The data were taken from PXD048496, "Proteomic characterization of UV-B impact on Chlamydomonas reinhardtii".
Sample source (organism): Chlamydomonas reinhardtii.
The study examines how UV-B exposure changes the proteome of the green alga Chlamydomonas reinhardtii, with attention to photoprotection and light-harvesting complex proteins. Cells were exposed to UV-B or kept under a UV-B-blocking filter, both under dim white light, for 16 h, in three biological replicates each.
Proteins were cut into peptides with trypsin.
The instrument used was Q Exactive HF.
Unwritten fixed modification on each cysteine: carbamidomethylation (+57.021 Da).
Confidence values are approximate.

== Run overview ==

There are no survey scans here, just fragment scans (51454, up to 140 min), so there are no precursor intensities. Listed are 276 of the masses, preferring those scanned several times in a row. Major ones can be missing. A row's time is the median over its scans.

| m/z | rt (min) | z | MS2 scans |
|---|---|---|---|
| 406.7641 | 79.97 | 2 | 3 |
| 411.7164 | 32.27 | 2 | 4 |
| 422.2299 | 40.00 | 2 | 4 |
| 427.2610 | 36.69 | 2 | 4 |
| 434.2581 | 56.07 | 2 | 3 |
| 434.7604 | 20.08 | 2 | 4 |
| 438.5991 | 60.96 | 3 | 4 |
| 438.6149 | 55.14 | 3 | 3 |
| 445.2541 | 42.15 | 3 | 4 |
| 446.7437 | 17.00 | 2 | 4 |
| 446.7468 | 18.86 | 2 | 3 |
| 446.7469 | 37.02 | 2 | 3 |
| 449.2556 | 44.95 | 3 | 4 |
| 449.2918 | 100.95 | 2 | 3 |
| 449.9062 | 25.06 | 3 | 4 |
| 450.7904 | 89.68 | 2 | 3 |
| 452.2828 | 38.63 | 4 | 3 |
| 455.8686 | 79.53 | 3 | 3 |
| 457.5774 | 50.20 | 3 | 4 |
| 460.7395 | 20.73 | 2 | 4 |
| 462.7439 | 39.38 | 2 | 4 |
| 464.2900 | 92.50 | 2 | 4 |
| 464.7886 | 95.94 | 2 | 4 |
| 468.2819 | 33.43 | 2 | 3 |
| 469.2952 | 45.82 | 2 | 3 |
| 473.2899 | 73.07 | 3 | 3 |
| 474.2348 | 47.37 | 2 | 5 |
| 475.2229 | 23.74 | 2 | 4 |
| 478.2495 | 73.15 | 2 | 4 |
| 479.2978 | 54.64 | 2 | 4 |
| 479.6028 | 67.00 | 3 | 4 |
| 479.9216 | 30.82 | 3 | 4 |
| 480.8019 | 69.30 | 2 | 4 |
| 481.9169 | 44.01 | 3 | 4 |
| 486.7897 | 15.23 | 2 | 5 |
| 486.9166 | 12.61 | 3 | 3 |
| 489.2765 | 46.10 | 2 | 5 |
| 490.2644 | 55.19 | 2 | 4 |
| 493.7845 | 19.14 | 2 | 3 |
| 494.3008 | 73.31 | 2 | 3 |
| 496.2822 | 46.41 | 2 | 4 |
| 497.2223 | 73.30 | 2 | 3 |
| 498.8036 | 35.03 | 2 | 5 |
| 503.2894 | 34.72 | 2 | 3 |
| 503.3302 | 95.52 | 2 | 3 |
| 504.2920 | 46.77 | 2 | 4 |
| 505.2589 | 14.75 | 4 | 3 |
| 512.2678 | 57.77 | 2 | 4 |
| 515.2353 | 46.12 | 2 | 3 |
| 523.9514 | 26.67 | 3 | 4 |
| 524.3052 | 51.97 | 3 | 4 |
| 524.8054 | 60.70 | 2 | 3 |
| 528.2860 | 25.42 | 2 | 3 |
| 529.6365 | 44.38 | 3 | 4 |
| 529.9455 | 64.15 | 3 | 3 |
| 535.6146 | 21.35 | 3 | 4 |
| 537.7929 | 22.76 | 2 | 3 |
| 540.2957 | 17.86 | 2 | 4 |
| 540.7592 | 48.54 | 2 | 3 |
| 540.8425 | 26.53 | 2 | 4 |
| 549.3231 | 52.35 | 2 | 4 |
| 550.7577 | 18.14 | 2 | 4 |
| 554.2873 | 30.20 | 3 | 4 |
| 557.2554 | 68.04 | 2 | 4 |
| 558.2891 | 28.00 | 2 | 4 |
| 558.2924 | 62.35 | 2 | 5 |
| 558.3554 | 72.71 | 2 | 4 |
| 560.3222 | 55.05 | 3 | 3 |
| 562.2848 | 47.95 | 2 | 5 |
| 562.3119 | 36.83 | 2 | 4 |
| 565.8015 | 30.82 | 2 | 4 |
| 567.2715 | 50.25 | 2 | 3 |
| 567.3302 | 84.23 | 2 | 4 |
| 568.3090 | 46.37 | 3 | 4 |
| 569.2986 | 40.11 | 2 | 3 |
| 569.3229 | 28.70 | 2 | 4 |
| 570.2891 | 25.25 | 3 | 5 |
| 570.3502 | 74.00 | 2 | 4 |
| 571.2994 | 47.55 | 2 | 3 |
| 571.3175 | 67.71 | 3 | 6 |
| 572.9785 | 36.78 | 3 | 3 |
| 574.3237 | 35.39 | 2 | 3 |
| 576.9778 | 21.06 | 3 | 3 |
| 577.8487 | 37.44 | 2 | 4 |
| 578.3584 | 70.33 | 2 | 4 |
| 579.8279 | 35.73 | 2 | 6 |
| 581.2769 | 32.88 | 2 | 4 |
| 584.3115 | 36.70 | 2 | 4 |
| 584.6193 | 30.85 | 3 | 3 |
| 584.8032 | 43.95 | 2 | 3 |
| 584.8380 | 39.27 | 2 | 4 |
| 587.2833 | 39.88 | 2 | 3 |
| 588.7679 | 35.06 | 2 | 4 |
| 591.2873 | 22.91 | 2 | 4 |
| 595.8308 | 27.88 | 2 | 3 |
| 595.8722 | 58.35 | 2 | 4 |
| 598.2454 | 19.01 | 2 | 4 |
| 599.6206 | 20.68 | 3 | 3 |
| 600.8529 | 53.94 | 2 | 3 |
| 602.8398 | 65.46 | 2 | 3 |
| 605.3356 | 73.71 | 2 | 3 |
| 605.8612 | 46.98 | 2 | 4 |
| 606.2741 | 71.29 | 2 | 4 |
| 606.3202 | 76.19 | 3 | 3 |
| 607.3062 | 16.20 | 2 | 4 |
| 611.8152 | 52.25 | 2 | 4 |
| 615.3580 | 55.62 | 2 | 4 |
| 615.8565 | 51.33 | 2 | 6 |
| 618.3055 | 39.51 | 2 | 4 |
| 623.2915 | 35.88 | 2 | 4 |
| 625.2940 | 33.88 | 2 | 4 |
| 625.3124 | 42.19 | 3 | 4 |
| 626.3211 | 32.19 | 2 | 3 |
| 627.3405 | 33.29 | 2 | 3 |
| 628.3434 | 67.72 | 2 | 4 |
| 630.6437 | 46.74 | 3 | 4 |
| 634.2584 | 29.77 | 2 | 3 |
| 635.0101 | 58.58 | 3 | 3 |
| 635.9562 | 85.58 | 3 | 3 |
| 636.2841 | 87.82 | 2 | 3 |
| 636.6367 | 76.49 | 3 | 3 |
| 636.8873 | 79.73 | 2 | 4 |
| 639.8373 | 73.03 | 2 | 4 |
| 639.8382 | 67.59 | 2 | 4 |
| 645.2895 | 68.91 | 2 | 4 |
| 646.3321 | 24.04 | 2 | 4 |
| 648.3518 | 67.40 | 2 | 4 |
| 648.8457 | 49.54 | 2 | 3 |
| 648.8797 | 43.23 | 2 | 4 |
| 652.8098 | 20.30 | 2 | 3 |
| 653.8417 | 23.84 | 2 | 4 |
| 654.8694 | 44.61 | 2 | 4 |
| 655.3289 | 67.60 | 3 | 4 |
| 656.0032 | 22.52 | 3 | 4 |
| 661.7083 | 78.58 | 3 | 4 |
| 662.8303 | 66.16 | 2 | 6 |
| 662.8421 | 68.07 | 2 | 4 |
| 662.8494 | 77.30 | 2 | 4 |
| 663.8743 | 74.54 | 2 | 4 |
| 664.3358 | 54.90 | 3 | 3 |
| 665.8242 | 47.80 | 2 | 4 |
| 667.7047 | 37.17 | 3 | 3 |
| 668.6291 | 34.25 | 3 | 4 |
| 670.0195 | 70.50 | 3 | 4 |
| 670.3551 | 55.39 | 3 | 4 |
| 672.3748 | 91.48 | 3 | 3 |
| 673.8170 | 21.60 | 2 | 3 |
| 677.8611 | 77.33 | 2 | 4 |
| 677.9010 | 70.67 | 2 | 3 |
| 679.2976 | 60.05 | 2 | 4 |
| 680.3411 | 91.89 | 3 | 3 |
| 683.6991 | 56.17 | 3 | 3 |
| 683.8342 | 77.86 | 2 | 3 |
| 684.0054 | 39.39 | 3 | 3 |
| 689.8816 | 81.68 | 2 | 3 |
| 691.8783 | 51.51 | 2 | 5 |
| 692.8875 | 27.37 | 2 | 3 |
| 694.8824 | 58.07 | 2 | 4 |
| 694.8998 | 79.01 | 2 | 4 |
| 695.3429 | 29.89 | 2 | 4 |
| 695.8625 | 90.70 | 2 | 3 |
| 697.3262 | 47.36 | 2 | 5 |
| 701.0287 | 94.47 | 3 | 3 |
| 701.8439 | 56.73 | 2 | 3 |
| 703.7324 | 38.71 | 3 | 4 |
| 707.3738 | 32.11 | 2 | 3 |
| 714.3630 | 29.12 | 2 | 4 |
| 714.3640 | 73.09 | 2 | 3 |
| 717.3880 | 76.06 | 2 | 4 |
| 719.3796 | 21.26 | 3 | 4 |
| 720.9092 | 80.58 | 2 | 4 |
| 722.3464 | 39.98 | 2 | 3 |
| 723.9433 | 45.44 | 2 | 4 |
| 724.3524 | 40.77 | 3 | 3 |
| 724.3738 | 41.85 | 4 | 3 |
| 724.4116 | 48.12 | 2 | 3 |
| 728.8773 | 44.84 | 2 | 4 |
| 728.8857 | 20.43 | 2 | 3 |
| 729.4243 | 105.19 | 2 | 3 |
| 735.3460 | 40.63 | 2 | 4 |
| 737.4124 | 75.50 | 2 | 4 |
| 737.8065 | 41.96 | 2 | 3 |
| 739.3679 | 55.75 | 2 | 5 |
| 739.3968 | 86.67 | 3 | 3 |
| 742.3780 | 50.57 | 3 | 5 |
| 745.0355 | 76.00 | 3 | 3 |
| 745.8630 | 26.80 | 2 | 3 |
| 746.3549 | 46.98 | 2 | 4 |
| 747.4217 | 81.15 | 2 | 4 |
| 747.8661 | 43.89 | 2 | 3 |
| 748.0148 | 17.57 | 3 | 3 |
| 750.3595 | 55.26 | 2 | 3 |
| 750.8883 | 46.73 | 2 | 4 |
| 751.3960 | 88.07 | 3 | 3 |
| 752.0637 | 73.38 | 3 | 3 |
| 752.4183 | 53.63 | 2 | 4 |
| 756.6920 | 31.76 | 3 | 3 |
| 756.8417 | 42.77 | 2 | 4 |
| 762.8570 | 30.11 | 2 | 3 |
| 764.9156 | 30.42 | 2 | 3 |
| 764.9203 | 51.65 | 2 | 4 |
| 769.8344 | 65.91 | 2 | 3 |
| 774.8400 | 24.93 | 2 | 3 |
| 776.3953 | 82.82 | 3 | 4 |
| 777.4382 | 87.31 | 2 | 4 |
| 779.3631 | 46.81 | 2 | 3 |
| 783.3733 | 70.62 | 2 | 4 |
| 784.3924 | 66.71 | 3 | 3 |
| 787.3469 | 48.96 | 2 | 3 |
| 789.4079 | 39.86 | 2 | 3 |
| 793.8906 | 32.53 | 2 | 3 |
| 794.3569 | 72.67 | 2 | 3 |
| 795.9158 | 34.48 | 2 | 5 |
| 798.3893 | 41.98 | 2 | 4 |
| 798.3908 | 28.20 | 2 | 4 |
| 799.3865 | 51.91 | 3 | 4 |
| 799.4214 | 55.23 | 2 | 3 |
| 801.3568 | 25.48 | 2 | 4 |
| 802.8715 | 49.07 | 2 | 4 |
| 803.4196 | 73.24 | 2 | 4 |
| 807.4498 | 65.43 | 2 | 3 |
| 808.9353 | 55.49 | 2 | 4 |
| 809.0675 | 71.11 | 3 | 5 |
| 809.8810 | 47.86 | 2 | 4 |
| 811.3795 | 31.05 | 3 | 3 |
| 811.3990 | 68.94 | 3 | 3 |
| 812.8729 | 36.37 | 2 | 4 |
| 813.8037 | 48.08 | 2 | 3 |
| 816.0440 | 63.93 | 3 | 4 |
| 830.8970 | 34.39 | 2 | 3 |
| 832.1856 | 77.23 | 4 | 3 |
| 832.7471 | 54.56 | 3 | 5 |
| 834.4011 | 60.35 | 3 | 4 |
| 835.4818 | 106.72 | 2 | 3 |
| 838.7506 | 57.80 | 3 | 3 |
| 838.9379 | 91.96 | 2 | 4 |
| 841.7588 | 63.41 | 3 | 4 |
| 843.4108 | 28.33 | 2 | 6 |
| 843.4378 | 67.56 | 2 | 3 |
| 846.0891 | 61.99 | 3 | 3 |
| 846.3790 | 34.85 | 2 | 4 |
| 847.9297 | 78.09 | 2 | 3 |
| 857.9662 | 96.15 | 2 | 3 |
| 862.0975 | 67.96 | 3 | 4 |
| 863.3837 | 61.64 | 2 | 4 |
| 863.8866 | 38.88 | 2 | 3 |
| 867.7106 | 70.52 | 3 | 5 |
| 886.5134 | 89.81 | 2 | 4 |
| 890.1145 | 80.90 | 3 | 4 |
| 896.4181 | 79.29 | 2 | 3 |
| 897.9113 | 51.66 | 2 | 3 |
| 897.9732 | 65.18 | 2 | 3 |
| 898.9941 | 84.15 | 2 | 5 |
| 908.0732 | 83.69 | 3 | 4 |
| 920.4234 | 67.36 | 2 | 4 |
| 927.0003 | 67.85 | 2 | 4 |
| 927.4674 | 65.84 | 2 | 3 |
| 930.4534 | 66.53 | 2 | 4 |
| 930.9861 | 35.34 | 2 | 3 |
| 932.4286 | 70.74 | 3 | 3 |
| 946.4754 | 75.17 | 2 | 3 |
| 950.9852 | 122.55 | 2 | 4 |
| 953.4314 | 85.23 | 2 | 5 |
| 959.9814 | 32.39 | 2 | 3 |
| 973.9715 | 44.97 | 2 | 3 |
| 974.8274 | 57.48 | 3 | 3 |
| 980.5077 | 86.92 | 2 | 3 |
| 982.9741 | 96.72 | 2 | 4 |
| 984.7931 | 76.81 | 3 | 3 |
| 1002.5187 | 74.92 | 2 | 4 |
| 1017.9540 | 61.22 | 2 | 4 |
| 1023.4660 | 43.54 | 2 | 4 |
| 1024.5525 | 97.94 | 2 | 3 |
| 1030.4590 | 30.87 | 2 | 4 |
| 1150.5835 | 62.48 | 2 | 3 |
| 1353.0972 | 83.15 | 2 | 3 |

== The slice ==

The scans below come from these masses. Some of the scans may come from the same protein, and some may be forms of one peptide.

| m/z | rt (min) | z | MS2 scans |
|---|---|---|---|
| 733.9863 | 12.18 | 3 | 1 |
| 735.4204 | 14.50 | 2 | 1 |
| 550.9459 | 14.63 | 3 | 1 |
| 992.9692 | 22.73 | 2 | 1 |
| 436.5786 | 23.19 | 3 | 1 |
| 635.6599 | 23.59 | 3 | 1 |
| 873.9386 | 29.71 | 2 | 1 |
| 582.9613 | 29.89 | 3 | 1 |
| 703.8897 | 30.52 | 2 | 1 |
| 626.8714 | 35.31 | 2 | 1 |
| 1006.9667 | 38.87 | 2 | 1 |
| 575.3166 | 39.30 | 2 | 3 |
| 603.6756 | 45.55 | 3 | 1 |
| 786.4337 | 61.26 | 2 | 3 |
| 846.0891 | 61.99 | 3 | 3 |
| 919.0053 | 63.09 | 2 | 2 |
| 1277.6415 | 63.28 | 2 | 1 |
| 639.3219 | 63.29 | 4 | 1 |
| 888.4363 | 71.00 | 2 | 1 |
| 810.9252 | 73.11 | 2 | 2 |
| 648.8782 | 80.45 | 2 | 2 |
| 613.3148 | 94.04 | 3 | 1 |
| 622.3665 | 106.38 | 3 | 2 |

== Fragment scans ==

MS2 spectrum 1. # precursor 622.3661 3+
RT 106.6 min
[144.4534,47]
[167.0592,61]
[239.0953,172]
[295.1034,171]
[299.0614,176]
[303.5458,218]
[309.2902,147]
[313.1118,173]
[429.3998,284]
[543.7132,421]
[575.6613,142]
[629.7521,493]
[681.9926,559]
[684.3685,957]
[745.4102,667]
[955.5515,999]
Candidate peptides:
1. IDAIRDIIPILEQVTR - uncertain, 60%
Assignments: 684.3685 b6 | 745.4102 y6 | 955.5515 y8

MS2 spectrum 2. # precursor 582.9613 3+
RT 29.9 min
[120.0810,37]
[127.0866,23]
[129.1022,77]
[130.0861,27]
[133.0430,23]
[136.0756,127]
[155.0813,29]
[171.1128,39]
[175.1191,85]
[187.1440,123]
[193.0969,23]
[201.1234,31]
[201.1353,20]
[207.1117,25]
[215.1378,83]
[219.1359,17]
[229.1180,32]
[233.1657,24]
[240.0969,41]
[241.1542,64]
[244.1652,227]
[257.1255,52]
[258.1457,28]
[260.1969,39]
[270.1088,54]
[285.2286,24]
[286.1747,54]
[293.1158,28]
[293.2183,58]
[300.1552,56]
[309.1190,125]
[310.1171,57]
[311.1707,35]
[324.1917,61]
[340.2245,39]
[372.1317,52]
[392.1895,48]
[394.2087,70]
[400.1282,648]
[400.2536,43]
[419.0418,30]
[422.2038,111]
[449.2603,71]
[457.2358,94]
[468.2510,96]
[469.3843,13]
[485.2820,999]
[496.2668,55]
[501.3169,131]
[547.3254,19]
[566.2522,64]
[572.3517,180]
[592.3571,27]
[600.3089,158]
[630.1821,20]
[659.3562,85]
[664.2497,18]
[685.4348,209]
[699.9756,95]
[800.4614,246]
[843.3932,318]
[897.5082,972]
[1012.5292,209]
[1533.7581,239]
Candidate peptides:
1. TLAVEYVQNEDPNVR - probable, 90%
Assignments: 136.0756 imm Y | 175.1191 y1 | 187.1440 a2 | 215.1378 b2 | 286.1747 b3 | 300.1552 internal AVE | 311.1707 internal PNV | 422.2038 y7^2 | 468.2510 y4-17 | 485.2820 y4 | 496.2668 b5-18 | 600.3089 y5 | 843.3932 y7

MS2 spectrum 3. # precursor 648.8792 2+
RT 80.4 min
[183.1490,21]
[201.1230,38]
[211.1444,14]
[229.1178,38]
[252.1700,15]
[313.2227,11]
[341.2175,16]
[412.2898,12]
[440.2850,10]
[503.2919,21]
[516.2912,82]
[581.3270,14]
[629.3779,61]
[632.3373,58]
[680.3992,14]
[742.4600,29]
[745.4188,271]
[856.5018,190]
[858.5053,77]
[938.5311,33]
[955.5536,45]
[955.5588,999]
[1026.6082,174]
Candidate peptides:
1. DIIPILEQVTR - secure, 99%
Assignments: 183.1490 internal IP-28 | 201.1230 a2 | 211.1444 internal IP | 229.1178 b2 | 503.2919 y4 | 581.3270 internal PILEQ | 632.3373 y5 | 680.3992 internal PILEQV | 745.4188 y6 | 858.5053 y7 | 938.5311 y8-17 | 955.5588 y8

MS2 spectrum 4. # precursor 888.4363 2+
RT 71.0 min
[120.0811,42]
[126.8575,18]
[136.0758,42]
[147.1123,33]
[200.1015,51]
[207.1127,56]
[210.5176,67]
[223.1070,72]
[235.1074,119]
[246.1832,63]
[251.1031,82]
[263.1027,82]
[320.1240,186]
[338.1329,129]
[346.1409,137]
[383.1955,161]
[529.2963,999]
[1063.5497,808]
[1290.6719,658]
Candidate peptides:
1. SYSFVQFQNVEDAIK as its M+1 isotope - probable, 90%
Assignments: 120.0811 imm F | 136.0758 imm Y | 147.1123 y1 | 207.1127 internal SF-28 | 223.1070 a2 | 235.1074 internal SF | 251.1031 b2 | 320.1240 b3-18 | 338.1329 b3 | 1063.5497 y9 | 1290.6719 y11

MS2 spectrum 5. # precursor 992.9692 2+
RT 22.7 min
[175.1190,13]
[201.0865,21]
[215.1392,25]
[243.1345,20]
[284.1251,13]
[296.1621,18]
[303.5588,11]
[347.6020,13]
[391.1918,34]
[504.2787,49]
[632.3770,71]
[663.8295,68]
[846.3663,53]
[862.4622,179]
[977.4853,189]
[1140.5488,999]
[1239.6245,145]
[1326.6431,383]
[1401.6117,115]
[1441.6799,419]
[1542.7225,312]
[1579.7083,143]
Candidate peptides:
1. ELAETDSVYDTEKLSER - secure, 99%
Assignments: 175.1190 y1 | 201.0865 internal AE | 215.1392 a2 | 243.1345 b2 | 296.1621 b3-18 | 391.1918 y3 | 504.2787 y4 | 632.3770 y5 | 663.8295 y11^2 | 862.4622 y7 | 977.4853 y8 | 1140.5488 y9 | 1239.6245 y10 | 1326.6431 y11 | 1441.6799 y12 | 1542.7225 y13

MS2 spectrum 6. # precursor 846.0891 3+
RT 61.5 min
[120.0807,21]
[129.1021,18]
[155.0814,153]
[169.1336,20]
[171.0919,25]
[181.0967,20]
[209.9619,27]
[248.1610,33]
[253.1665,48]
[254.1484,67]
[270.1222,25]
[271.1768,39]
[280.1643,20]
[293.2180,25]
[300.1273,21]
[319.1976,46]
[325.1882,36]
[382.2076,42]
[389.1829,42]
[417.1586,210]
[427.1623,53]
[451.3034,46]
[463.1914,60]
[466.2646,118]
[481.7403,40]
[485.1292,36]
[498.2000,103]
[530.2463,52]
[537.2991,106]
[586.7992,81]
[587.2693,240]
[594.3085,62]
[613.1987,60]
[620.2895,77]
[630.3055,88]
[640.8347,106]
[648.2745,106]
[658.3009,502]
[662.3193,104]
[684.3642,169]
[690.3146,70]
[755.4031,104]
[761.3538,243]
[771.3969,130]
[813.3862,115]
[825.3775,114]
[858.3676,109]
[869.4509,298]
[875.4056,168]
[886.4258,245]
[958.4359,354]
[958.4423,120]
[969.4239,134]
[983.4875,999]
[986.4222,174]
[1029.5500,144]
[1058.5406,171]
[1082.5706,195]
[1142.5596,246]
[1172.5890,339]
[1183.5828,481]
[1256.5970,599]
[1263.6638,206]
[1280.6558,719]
Candidate peptides:
1. GPVQNLDD(-h2o)HLANPTVNNAFAFATK - uncertain, 45%
2. GPVQNLD(-h2o)DHLANPTVNNAFAFATK - uncertain, 45%
The fragments leave the site open.
Assignments for the first candidate: 120.0807 imm F | 129.1021 y1-18 | 155.0814 b2 | 248.1610 y2 | 254.1484 b3 | 300.1273 internal NNA | 319.1976 y3 | 325.1882 internal PVQ | 382.2076 b4 | 463.1914 internal LDD(-h2o)H | 466.2646 y4 | 537.2991 y5 | 620.2895 b12-17^2 | 640.8347 y12^2 | 684.3642 y6 | 755.4031 y7 | 869.4509 y8 | 958.4359 b9 | 983.4875 y9 | 1082.5706 y10 | 1142.5596 b11 | 1256.5970 b12 | 1280.6558 y12

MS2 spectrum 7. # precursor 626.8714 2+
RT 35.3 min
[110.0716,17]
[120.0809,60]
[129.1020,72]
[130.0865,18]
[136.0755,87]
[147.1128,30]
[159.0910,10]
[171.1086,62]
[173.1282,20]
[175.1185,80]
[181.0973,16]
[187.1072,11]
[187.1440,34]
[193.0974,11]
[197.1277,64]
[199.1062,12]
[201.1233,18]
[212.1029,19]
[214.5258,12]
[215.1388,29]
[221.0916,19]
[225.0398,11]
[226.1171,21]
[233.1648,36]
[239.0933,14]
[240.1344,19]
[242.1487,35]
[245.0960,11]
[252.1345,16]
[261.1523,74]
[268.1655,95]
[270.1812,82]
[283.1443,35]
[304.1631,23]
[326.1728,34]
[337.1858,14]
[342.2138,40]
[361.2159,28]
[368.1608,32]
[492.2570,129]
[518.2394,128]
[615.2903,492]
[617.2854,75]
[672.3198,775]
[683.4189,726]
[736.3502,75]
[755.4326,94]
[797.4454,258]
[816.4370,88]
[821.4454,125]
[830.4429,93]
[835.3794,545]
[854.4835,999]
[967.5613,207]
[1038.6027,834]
Candidate peptides:
1. ITALGNPGLLQR - probable, 90%
Assignments: 175.1185 y1 | 187.1440 a2 | 197.1277 b2-18 | 212.1029 internal NP | 215.1388 b2 | 242.1487 internal LQ | 268.1655 b3-18 | 342.2138 y6^2 | 683.4189 y6 | 854.4835 y8 | 967.5613 y9 | 1038.6027 y10
Likely co-fragmented peptide: GVLFYGPPGCGK/2 at m/z 626.31, with 147.1128 y1 | 270.1812 b3 | 518.2394 y5 | 615.2903 y6 | 835.3794 y8

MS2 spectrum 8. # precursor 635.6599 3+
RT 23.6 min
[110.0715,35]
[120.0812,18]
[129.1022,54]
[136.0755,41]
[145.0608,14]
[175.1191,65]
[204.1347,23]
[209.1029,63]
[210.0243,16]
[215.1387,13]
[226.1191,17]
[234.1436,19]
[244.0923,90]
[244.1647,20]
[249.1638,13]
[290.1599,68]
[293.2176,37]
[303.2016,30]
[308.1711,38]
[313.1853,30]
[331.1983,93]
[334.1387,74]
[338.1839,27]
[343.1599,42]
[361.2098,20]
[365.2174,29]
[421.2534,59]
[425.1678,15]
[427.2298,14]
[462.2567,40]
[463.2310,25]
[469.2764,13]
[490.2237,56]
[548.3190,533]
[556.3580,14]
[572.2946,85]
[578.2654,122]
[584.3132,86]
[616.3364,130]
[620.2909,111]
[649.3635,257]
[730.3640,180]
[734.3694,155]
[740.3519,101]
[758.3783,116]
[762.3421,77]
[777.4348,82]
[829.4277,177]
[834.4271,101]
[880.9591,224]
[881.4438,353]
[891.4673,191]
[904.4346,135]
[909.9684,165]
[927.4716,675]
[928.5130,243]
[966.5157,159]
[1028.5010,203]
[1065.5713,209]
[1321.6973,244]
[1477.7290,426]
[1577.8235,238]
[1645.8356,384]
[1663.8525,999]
Candidate peptides:
1. SGPSVRPGFEGGQTPLYR - secure, 99%
Assignments: 120.0812 imm F | 136.0755 imm Y | 145.0608 b2 | 175.1191 y1 | 244.0923 internal EGG | 334.1387 internal GFE | 338.1839 y2 | 548.3190 y4 | 584.3132 b6 | 620.2909 b13-17^2 | 649.3635 y5 | 777.4348 y6 | 880.9591 y16^2 | 891.4673 y8 | 1645.8356 y15-18 | 1663.8525 y15

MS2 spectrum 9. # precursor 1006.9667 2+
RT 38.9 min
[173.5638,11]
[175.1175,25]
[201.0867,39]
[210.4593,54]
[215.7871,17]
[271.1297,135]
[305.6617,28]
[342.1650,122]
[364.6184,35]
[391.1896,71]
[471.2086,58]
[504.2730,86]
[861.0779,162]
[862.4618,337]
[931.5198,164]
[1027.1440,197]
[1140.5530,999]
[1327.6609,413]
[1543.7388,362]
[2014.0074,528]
Against scan 5, this peptide measures about 27.99 Da heavier. Recurring here: scan 5's y1, y3, y4, y7 and y9. Shifted by that mass: scan 5's b2 to 271.1297.
Candidate peptides:
1. (fo)-ELAETDSVYDTEKLSER - probable, 90%
Assignments: 175.1175 y1 | 201.0867 internal AE | 271.1297 b2 | 342.1650 b3 | 391.1896 y3 | 471.2086 b4 | 504.2730 y4 | 862.4618 y7 | 1140.5530 y9

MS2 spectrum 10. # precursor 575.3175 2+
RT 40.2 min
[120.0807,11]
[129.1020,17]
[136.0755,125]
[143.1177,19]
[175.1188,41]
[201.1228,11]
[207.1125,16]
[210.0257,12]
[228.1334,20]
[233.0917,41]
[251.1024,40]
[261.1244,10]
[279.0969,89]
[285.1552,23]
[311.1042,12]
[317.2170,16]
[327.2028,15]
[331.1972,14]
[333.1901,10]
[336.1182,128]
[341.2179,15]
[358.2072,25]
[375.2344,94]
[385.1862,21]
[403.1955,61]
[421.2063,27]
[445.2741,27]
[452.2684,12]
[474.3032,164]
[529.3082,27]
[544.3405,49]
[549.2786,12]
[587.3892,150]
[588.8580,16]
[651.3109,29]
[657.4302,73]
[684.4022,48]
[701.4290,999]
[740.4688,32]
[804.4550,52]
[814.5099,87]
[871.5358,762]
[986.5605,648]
Candidate peptides:
1. YDGINLVTVR - secure, 99%
Assignments: 136.0755 imm Y | 175.1188 y1 | 201.1228 internal VT | 228.1334 internal IN | 251.1024 a2 | 279.0969 b2 | 285.1552 internal GIN | 327.2028 internal NLV | 336.1182 b3 | 341.2179 internal INL | 358.2072 y3-17 | 375.2344 y3 | 474.3032 y4 | 587.3892 y5 | 684.4022 y6-17 | 701.4290 y6 | 814.5099 y7 | 871.5358 y8 | 986.5605 y9

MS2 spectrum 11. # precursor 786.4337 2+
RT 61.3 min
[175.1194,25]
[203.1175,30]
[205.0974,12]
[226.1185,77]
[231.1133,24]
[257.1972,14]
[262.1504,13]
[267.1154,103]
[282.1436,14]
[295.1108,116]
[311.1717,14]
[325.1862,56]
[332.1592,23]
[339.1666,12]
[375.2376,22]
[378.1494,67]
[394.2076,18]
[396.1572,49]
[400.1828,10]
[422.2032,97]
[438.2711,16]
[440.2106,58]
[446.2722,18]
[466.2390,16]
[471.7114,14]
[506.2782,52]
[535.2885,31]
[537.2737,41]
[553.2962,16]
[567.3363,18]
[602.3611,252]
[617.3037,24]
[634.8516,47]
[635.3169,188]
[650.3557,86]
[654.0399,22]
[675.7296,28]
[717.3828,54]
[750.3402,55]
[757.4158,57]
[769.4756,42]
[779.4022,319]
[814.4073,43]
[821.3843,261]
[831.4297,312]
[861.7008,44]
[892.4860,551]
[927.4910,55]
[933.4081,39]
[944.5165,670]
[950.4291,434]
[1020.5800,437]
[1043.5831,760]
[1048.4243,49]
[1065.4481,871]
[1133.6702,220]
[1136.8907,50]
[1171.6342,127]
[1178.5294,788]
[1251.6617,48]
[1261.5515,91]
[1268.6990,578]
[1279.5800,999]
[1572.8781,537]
Candidate peptides:
1. FGVPQVINDGVSIAR - secure, 99%
Assignments: 175.1194 y1 | 205.0974 b2 | 325.1862 internal VPQ | 400.1828 internal INDG | 438.2711 internal PQVI | 446.2722 y4 | 602.3611 y6 | 634.8516 y12^2 | 717.3828 y7 | 814.4073 y8-17 | 831.4297 y8 | 927.4910 y9-17 | 944.5165 y9 | 1043.5831 y10 | 1171.6342 y11 | 1251.6617 y12-17 | 1268.6990 y12

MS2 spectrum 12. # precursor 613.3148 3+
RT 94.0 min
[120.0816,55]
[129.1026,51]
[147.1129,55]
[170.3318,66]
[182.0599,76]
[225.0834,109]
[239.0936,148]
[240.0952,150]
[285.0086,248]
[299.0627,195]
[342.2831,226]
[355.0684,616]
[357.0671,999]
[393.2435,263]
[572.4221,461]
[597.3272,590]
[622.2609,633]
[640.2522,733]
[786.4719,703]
Candidate peptides:
1. (pyro)-QEGDNIQNAVLGVIAEGK - uncertain, 60%
Assignments: 129.1026 y1-18 | 147.1129 y1 | 640.2522 b6 | 786.4719 y8

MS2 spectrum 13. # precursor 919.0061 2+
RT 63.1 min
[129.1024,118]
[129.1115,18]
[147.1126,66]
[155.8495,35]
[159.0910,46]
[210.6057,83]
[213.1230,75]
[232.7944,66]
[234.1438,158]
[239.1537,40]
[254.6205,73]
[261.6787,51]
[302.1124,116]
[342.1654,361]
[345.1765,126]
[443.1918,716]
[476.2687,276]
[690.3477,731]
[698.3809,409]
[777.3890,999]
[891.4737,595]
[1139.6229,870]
Candidate peptides:
1. (fo)-AIELKDPVENAGAQLIK - outside chance, 35%
Assignments: 129.1024 y1-18 | 147.1126 y1 | 213.1230 b2 | 342.1654 b3

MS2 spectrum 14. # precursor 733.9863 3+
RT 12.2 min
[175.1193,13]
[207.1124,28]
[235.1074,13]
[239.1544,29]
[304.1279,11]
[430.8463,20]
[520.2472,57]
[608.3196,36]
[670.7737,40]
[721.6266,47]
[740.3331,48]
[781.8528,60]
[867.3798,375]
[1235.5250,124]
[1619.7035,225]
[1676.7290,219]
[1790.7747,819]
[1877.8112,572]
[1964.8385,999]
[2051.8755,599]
Candidate peptides: unknown

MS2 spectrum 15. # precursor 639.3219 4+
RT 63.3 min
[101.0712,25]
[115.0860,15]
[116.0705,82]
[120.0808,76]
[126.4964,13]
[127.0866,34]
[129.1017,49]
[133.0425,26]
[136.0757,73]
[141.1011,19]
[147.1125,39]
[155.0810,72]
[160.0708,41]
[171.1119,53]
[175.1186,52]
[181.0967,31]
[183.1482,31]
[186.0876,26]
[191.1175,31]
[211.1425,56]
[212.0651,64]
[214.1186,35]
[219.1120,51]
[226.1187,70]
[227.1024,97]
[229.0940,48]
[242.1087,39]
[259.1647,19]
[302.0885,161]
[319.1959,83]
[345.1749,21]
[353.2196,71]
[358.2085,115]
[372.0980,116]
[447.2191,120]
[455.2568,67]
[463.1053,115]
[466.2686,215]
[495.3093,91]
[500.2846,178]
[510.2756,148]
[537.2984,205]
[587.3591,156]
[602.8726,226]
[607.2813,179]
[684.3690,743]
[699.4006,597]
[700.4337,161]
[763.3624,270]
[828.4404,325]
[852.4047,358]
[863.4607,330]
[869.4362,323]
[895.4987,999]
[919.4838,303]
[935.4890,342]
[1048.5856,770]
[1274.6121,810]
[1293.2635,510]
Candidate peptides:
1. GPVQNLDDHLANPTVNNAFAFATK - probable, 90%
Assignments: 101.0712 imm Q | 116.0705 y2-17^2 | 120.0808 imm F | 127.0866 a2 | 129.1017 y1-18 | 147.1125 y1 | 155.0810 b2 | 319.1959 y3 | 455.2568 internal VQNL | 466.2686 y4 | 537.2984 y5 | 684.3690 y6 | 869.4362 y8 | 1274.6121 b12

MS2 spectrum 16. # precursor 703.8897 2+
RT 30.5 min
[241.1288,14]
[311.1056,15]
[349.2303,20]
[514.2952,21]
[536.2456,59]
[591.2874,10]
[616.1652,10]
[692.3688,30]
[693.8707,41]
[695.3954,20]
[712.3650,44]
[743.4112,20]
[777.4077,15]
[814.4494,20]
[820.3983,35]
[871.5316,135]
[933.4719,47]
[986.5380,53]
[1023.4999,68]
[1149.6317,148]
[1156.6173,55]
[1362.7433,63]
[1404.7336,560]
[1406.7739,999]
Candidate peptides:
1. TRYDGINLVTVR - probable, 90%
Assignments: 241.1288 b2-17 | 536.2456 b4 | 820.3983 b7 | 871.5316 y8 | 933.4719 b8 | 1149.6317 y10 | 1406.7739 parent

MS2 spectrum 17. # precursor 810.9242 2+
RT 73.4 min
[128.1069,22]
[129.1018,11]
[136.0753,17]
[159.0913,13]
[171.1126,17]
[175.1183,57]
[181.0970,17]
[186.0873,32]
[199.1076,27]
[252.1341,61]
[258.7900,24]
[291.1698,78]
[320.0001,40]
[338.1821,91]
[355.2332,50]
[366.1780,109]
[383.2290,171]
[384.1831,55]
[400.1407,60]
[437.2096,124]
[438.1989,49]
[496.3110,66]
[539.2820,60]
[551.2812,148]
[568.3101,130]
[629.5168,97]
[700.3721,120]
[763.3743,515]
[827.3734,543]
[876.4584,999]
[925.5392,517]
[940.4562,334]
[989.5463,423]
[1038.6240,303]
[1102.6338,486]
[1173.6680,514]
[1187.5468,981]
Candidate peptides:
1. ANPTALLLSSAM(ox)M(ox)LR - probable, 90%
Assignments: 175.1183 y1 | 186.0873 b2 | 366.1780 b4-18 | 383.2290 internal PTAL | 384.1831 b4 | 437.2096 b5-18 | 438.1989 b5-17 | 496.3110 internal PTALL | 551.2812 b6-17 | 568.3101 b6 | 763.3743 y7-64 | 827.3734 y7 | 876.4584 y8-64 | 940.4562 y8 | 989.5463 y9-64 | 1102.6338 y10-64 | 1173.6680 y11-64

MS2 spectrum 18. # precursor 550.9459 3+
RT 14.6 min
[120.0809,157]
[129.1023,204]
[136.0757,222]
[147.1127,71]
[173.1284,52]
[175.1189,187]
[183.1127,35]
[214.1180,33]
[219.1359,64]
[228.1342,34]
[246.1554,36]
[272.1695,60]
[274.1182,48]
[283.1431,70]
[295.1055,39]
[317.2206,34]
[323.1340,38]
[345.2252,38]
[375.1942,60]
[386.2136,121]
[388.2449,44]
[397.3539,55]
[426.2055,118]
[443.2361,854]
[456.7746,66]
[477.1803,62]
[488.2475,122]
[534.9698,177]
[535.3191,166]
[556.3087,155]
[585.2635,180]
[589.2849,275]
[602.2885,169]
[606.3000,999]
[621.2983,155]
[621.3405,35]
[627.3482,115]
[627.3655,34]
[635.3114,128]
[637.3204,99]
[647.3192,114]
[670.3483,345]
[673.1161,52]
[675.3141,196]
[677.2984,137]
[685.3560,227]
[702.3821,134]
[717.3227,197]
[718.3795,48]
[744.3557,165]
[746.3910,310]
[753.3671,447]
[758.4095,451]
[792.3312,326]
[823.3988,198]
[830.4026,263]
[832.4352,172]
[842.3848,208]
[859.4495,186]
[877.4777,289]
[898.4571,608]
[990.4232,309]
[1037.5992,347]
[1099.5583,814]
Candidate peptides:
1. AAAPKSSGVEFYGPNR - probable, 90%
Assignments: 120.0809 imm F | 136.0757 imm Y | 175.1189 y1 | 214.1180 b3 | 386.2136 y3 | 426.2055 y4-17 | 443.2361 y4 | 556.3087 internal PKSSGV | 606.3000 y5 | 670.3483 b8 | 753.3671 y6 | 898.4571 b10

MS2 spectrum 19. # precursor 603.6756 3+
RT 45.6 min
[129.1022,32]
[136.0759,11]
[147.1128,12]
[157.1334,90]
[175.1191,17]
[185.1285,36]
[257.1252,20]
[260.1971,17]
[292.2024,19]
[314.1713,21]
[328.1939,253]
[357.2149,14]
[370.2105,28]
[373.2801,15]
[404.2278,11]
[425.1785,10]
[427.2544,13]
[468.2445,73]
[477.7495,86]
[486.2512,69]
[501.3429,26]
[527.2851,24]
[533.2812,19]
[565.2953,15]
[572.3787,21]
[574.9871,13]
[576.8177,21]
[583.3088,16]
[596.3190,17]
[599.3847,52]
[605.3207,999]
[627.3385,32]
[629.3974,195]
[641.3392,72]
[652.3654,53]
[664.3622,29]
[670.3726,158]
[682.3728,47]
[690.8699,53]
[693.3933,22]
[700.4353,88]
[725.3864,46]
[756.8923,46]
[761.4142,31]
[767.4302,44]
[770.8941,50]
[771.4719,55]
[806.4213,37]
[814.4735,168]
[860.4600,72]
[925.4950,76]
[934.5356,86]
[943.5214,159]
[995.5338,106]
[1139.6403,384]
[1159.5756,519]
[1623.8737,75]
Candidate peptides:
1. AIELKDPVENAGAQLIK - secure, 99%
Assignments: 129.1022 y1-18 | 147.1128 y1 | 157.1334 a2 | 185.1285 b2 | 257.1252 internal GAQ | 260.1971 y2 | 314.1713 b3 | 357.2149 internal LKD | 370.2105 internal GAQL | 373.2801 y3 | 427.2544 b4 | 501.3429 y4 | 572.3787 y5 | 629.3974 y6 | 652.3654 b6-18 | 670.3726 b6 | 700.4353 y7 | 767.4302 b7 | 814.4735 y8 | 943.5214 y9 | 995.5338 b9 | 1139.6403 y11

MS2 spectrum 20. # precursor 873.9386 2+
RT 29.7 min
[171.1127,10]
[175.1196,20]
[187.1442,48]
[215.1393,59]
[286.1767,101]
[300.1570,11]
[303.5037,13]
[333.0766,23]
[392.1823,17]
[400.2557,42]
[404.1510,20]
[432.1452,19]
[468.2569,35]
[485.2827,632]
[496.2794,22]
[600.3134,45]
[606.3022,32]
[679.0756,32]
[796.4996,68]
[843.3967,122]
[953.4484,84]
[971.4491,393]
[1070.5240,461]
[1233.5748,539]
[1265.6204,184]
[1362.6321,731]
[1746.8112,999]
Same neutral mass as scan 2, in a different charge state and at about the same time. Shared peaks include scan 2's b2, b3, y1, y4, y5 and y7.
Candidate peptides:
1. TLAVEYVQNEDPNVR - secure, 99%
Assignments: 171.1127 internal AV | 175.1196 y1 | 187.1442 a2 | 215.1393 b2 | 286.1767 b3 | 300.1570 internal AVE | 392.1823 internal VEY | 468.2569 y4-17 | 485.2827 y4 | 496.2794 b5-18 | 600.3134 y5 | 843.3967 y7 | 953.4484 y8-18 | 971.4491 y8 | 1070.5240 y9 | 1233.5748 y10 | 1362.6321 y11

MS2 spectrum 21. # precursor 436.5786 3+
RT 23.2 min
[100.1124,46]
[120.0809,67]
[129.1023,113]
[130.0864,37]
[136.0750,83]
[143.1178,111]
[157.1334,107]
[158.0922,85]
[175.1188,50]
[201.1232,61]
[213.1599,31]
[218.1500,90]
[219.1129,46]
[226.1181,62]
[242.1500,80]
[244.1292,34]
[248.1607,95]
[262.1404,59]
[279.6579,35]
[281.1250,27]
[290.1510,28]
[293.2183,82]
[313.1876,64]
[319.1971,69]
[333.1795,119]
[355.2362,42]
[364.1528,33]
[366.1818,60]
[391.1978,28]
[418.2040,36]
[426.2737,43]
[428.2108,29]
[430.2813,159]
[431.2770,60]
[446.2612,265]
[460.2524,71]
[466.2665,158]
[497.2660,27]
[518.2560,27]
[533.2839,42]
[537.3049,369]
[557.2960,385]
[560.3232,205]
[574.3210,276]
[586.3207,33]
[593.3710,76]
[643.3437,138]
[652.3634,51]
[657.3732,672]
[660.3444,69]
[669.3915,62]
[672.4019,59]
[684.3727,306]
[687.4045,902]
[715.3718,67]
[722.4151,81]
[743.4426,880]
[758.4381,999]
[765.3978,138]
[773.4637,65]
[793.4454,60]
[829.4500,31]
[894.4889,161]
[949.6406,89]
Candidate peptides:
1. GLDKTAEYLVAK - probable, 90%
Assignments: 129.1023 y1-18 | 130.0864 y1-17 | 136.0750 imm Y | 143.1178 a2 | 201.1232 y2-17 | 218.1500 y2 | 497.2660 b5-18 | 586.3207 b6 | 593.3710 y5 | 715.3718 b7 | 722.4151 y6 | 793.4454 y7 | 894.4889 y8

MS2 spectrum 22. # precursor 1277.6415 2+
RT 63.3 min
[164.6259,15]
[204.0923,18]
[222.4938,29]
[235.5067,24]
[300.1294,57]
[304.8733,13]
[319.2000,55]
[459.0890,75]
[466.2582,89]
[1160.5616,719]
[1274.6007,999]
The same neutral mass as scan 15, in a different charge state and at about the same time. The peaks in common include that scan's b12, y3 and y4.
Candidate peptides:
1. GPVQNLDDHLANPTVNNAFAFATK - uncertain, 60%
Assignments: 300.1294 internal NNA | 319.2000 y3 | 466.2582 y4 | 1160.5616 b11 | 1274.6007 b12

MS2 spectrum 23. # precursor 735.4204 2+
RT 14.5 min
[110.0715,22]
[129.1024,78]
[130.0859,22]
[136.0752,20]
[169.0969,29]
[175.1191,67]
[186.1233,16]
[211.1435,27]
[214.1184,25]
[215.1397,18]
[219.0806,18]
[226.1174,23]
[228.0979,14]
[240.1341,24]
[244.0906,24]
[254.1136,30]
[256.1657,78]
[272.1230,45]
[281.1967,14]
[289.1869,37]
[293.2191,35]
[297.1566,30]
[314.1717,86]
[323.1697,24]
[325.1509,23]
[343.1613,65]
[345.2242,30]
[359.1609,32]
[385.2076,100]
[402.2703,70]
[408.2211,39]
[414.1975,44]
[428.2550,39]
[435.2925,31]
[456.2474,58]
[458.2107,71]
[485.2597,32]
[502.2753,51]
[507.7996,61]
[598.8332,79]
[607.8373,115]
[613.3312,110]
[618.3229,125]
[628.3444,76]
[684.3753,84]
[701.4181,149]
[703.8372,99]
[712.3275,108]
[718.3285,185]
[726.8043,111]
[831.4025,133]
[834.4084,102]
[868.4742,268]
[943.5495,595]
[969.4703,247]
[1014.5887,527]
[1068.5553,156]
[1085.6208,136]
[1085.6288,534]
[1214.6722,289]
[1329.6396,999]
Candidate peptides:
1. AAIEAAGGKAEVLAAK - secure, 99%
Assignments: 129.1024 y1-18 | 130.0859 y1-17 | 186.1233 internal GK | 254.1136 internal EAA-18 | 256.1657 b3 | 272.1230 internal EAA | 289.1869 y3 | 314.1717 internal AIE | 385.2076 b4 | 402.2703 y4 | 456.2474 b5 | 507.7996 y11^2 | 598.8332 y13-18^2 | 607.8373 y13^2 | 701.4181 y7 | 943.5495 y10 | 1014.5887 y11 | 1068.5553 b12 | 1085.6288 y12 | 1214.6722 y13

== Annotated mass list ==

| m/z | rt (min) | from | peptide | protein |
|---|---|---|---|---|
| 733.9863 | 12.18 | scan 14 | unassigned | - |
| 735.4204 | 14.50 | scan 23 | AAIEAAGGKAEVLAAK | Large ribosomal subunit protein uL15/eL18 domain-containing protein (A0A2K3CXF2) |
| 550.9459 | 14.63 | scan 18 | AAAPKSSGVEFYGPNR | cabII-1 |
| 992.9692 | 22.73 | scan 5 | ELAETDSVYDTEKLSER | RuBisCO large subunit-binding protein subunit alpha, chloroplastic (Q42694) |
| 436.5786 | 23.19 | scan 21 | GLDKTAEYLVAK | RuBisCO large subunit-binding protein subunit alpha, chloroplastic (Q42694) |
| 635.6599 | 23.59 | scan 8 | SGPSVRPGFEGGQTPLYR | Large ribosomal subunit protein uL15/eL18 domain-containing protein (A0A2K3CXF2) |
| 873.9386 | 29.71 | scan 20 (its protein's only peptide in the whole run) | TLAVEYVQNEDPNVR | RRM domain-containing protein (A0A2K3CVI3) (rests on one peptide) |
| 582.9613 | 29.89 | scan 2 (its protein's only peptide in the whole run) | TLAVEYVQNEDPNVR | RRM domain-containing protein (A0A2K3CVI3) (rests on one peptide) |
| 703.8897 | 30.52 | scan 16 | TRYDGINLVTVR | Isopropylmalate dehydrogenase-like domain-containing protein (A0A2K3E3Z0) |
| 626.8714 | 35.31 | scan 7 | ITALGNPGLLQR | proline dehydrogenase (A0A2K3CSN7) |
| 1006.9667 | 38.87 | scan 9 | (fo)-ELAETDSVYDTEKLSER | RuBisCO large subunit-binding protein subunit alpha, chloroplastic (Q42694) |
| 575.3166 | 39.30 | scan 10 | YDGINLVTVR | Isopropylmalate dehydrogenase-like domain-containing protein (A0A2K3E3Z0) |
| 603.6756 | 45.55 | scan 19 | AIELKDPVENAGAQLIK | RuBisCO large subunit-binding protein subunit alpha, chloroplastic (Q42694) |
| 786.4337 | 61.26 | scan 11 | FGVPQVINDGVSIAR | a variant or close relative of RuBisCO large subunit-binding protein subunit alpha, chloroplastic (Q42694) |
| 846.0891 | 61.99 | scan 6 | GPVQNLDD(-h2o)HLANPTVNNAFAFATK (site uncertain) | cabII-1 |
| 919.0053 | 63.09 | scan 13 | (fo)-AIELKDPVENAGAQLIK (only a guess) | RuBisCO large subunit-binding protein subunit alpha, chloroplastic (Q42694), if the peptide is right |
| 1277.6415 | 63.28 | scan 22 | GPVQNLDDHLANPTVNNAFAFATK (uncertain) | cabII-1, if the peptide is right |
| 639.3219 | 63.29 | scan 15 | GPVQNLDDHLANPTVNNAFAFATK | cabII-1 |
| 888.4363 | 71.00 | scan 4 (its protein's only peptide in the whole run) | SYSFVQFQNVEDAIK as its M+1 isotope | RRM domain-containing protein (A0A2K3CVI3) (rests on one peptide) |
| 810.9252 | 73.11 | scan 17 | ANPTALLLSSAM(ox)M(ox)LR | Isopropylmalate dehydrogenase-like domain-containing protein (A0A2K3E3Z0) |
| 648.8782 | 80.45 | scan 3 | DIIPILEQVTR | RuBisCO large subunit-binding protein subunit alpha, chloroplastic (Q42694) |
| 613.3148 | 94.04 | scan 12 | (pyro)-QEGDNIQNAVLGVIAEGK (uncertain) | Isopropylmalate dehydrogenase-like domain-containing protein (A0A2K3E3Z0), if the peptide is right |
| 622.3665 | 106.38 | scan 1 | IDAIRDIIPILEQVTR (uncertain) | RuBisCO large subunit-binding protein subunit alpha, chloroplastic (Q42694), if the peptide is right |

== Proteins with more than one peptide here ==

- Scans 2, 4 and 20: 2 peptides of RRM domain-containing protein (CHLRE_16g674250v5, A0A2K3CVI3). These scans cover residues 127-141 and 155-169 of its 298 residues.
- Scans 3, 5, 9, 11, 19 and 21: 5 peptides of RuBisCO large subunit-binding protein subunit alpha, chloroplastic (Q42694) or of its close relatives. Scans 1 and 13 may belong here too.
- Scans 6, 15 and 18: 2 peptides of Chlorophyll a-b binding protein of LHCII type I, chloroplastic (cabII-1, P14273). These scans cover residues 26-41 and 225-248 of its 253 residues. Scan 22 may belong here too.
- Scans 8 and 23: 2 peptides of Large ribosomal subunit protein uL15/eL18 domain-containing protein (CHLRE_14g612450v5, A0A2K3CXF2). These scans cover residues 73-90 and 173-188 of its 246 residues.
- Scans 10, 16 and 17: 3 peptides of Isopropylmalate dehydrogenase-like domain-containing protein (CHLRE_02g143250v5, A0A2K3E3Z0). These scans cover residues 113-124 and 280-294 of its 341 residues. Scan 12 may belong here too.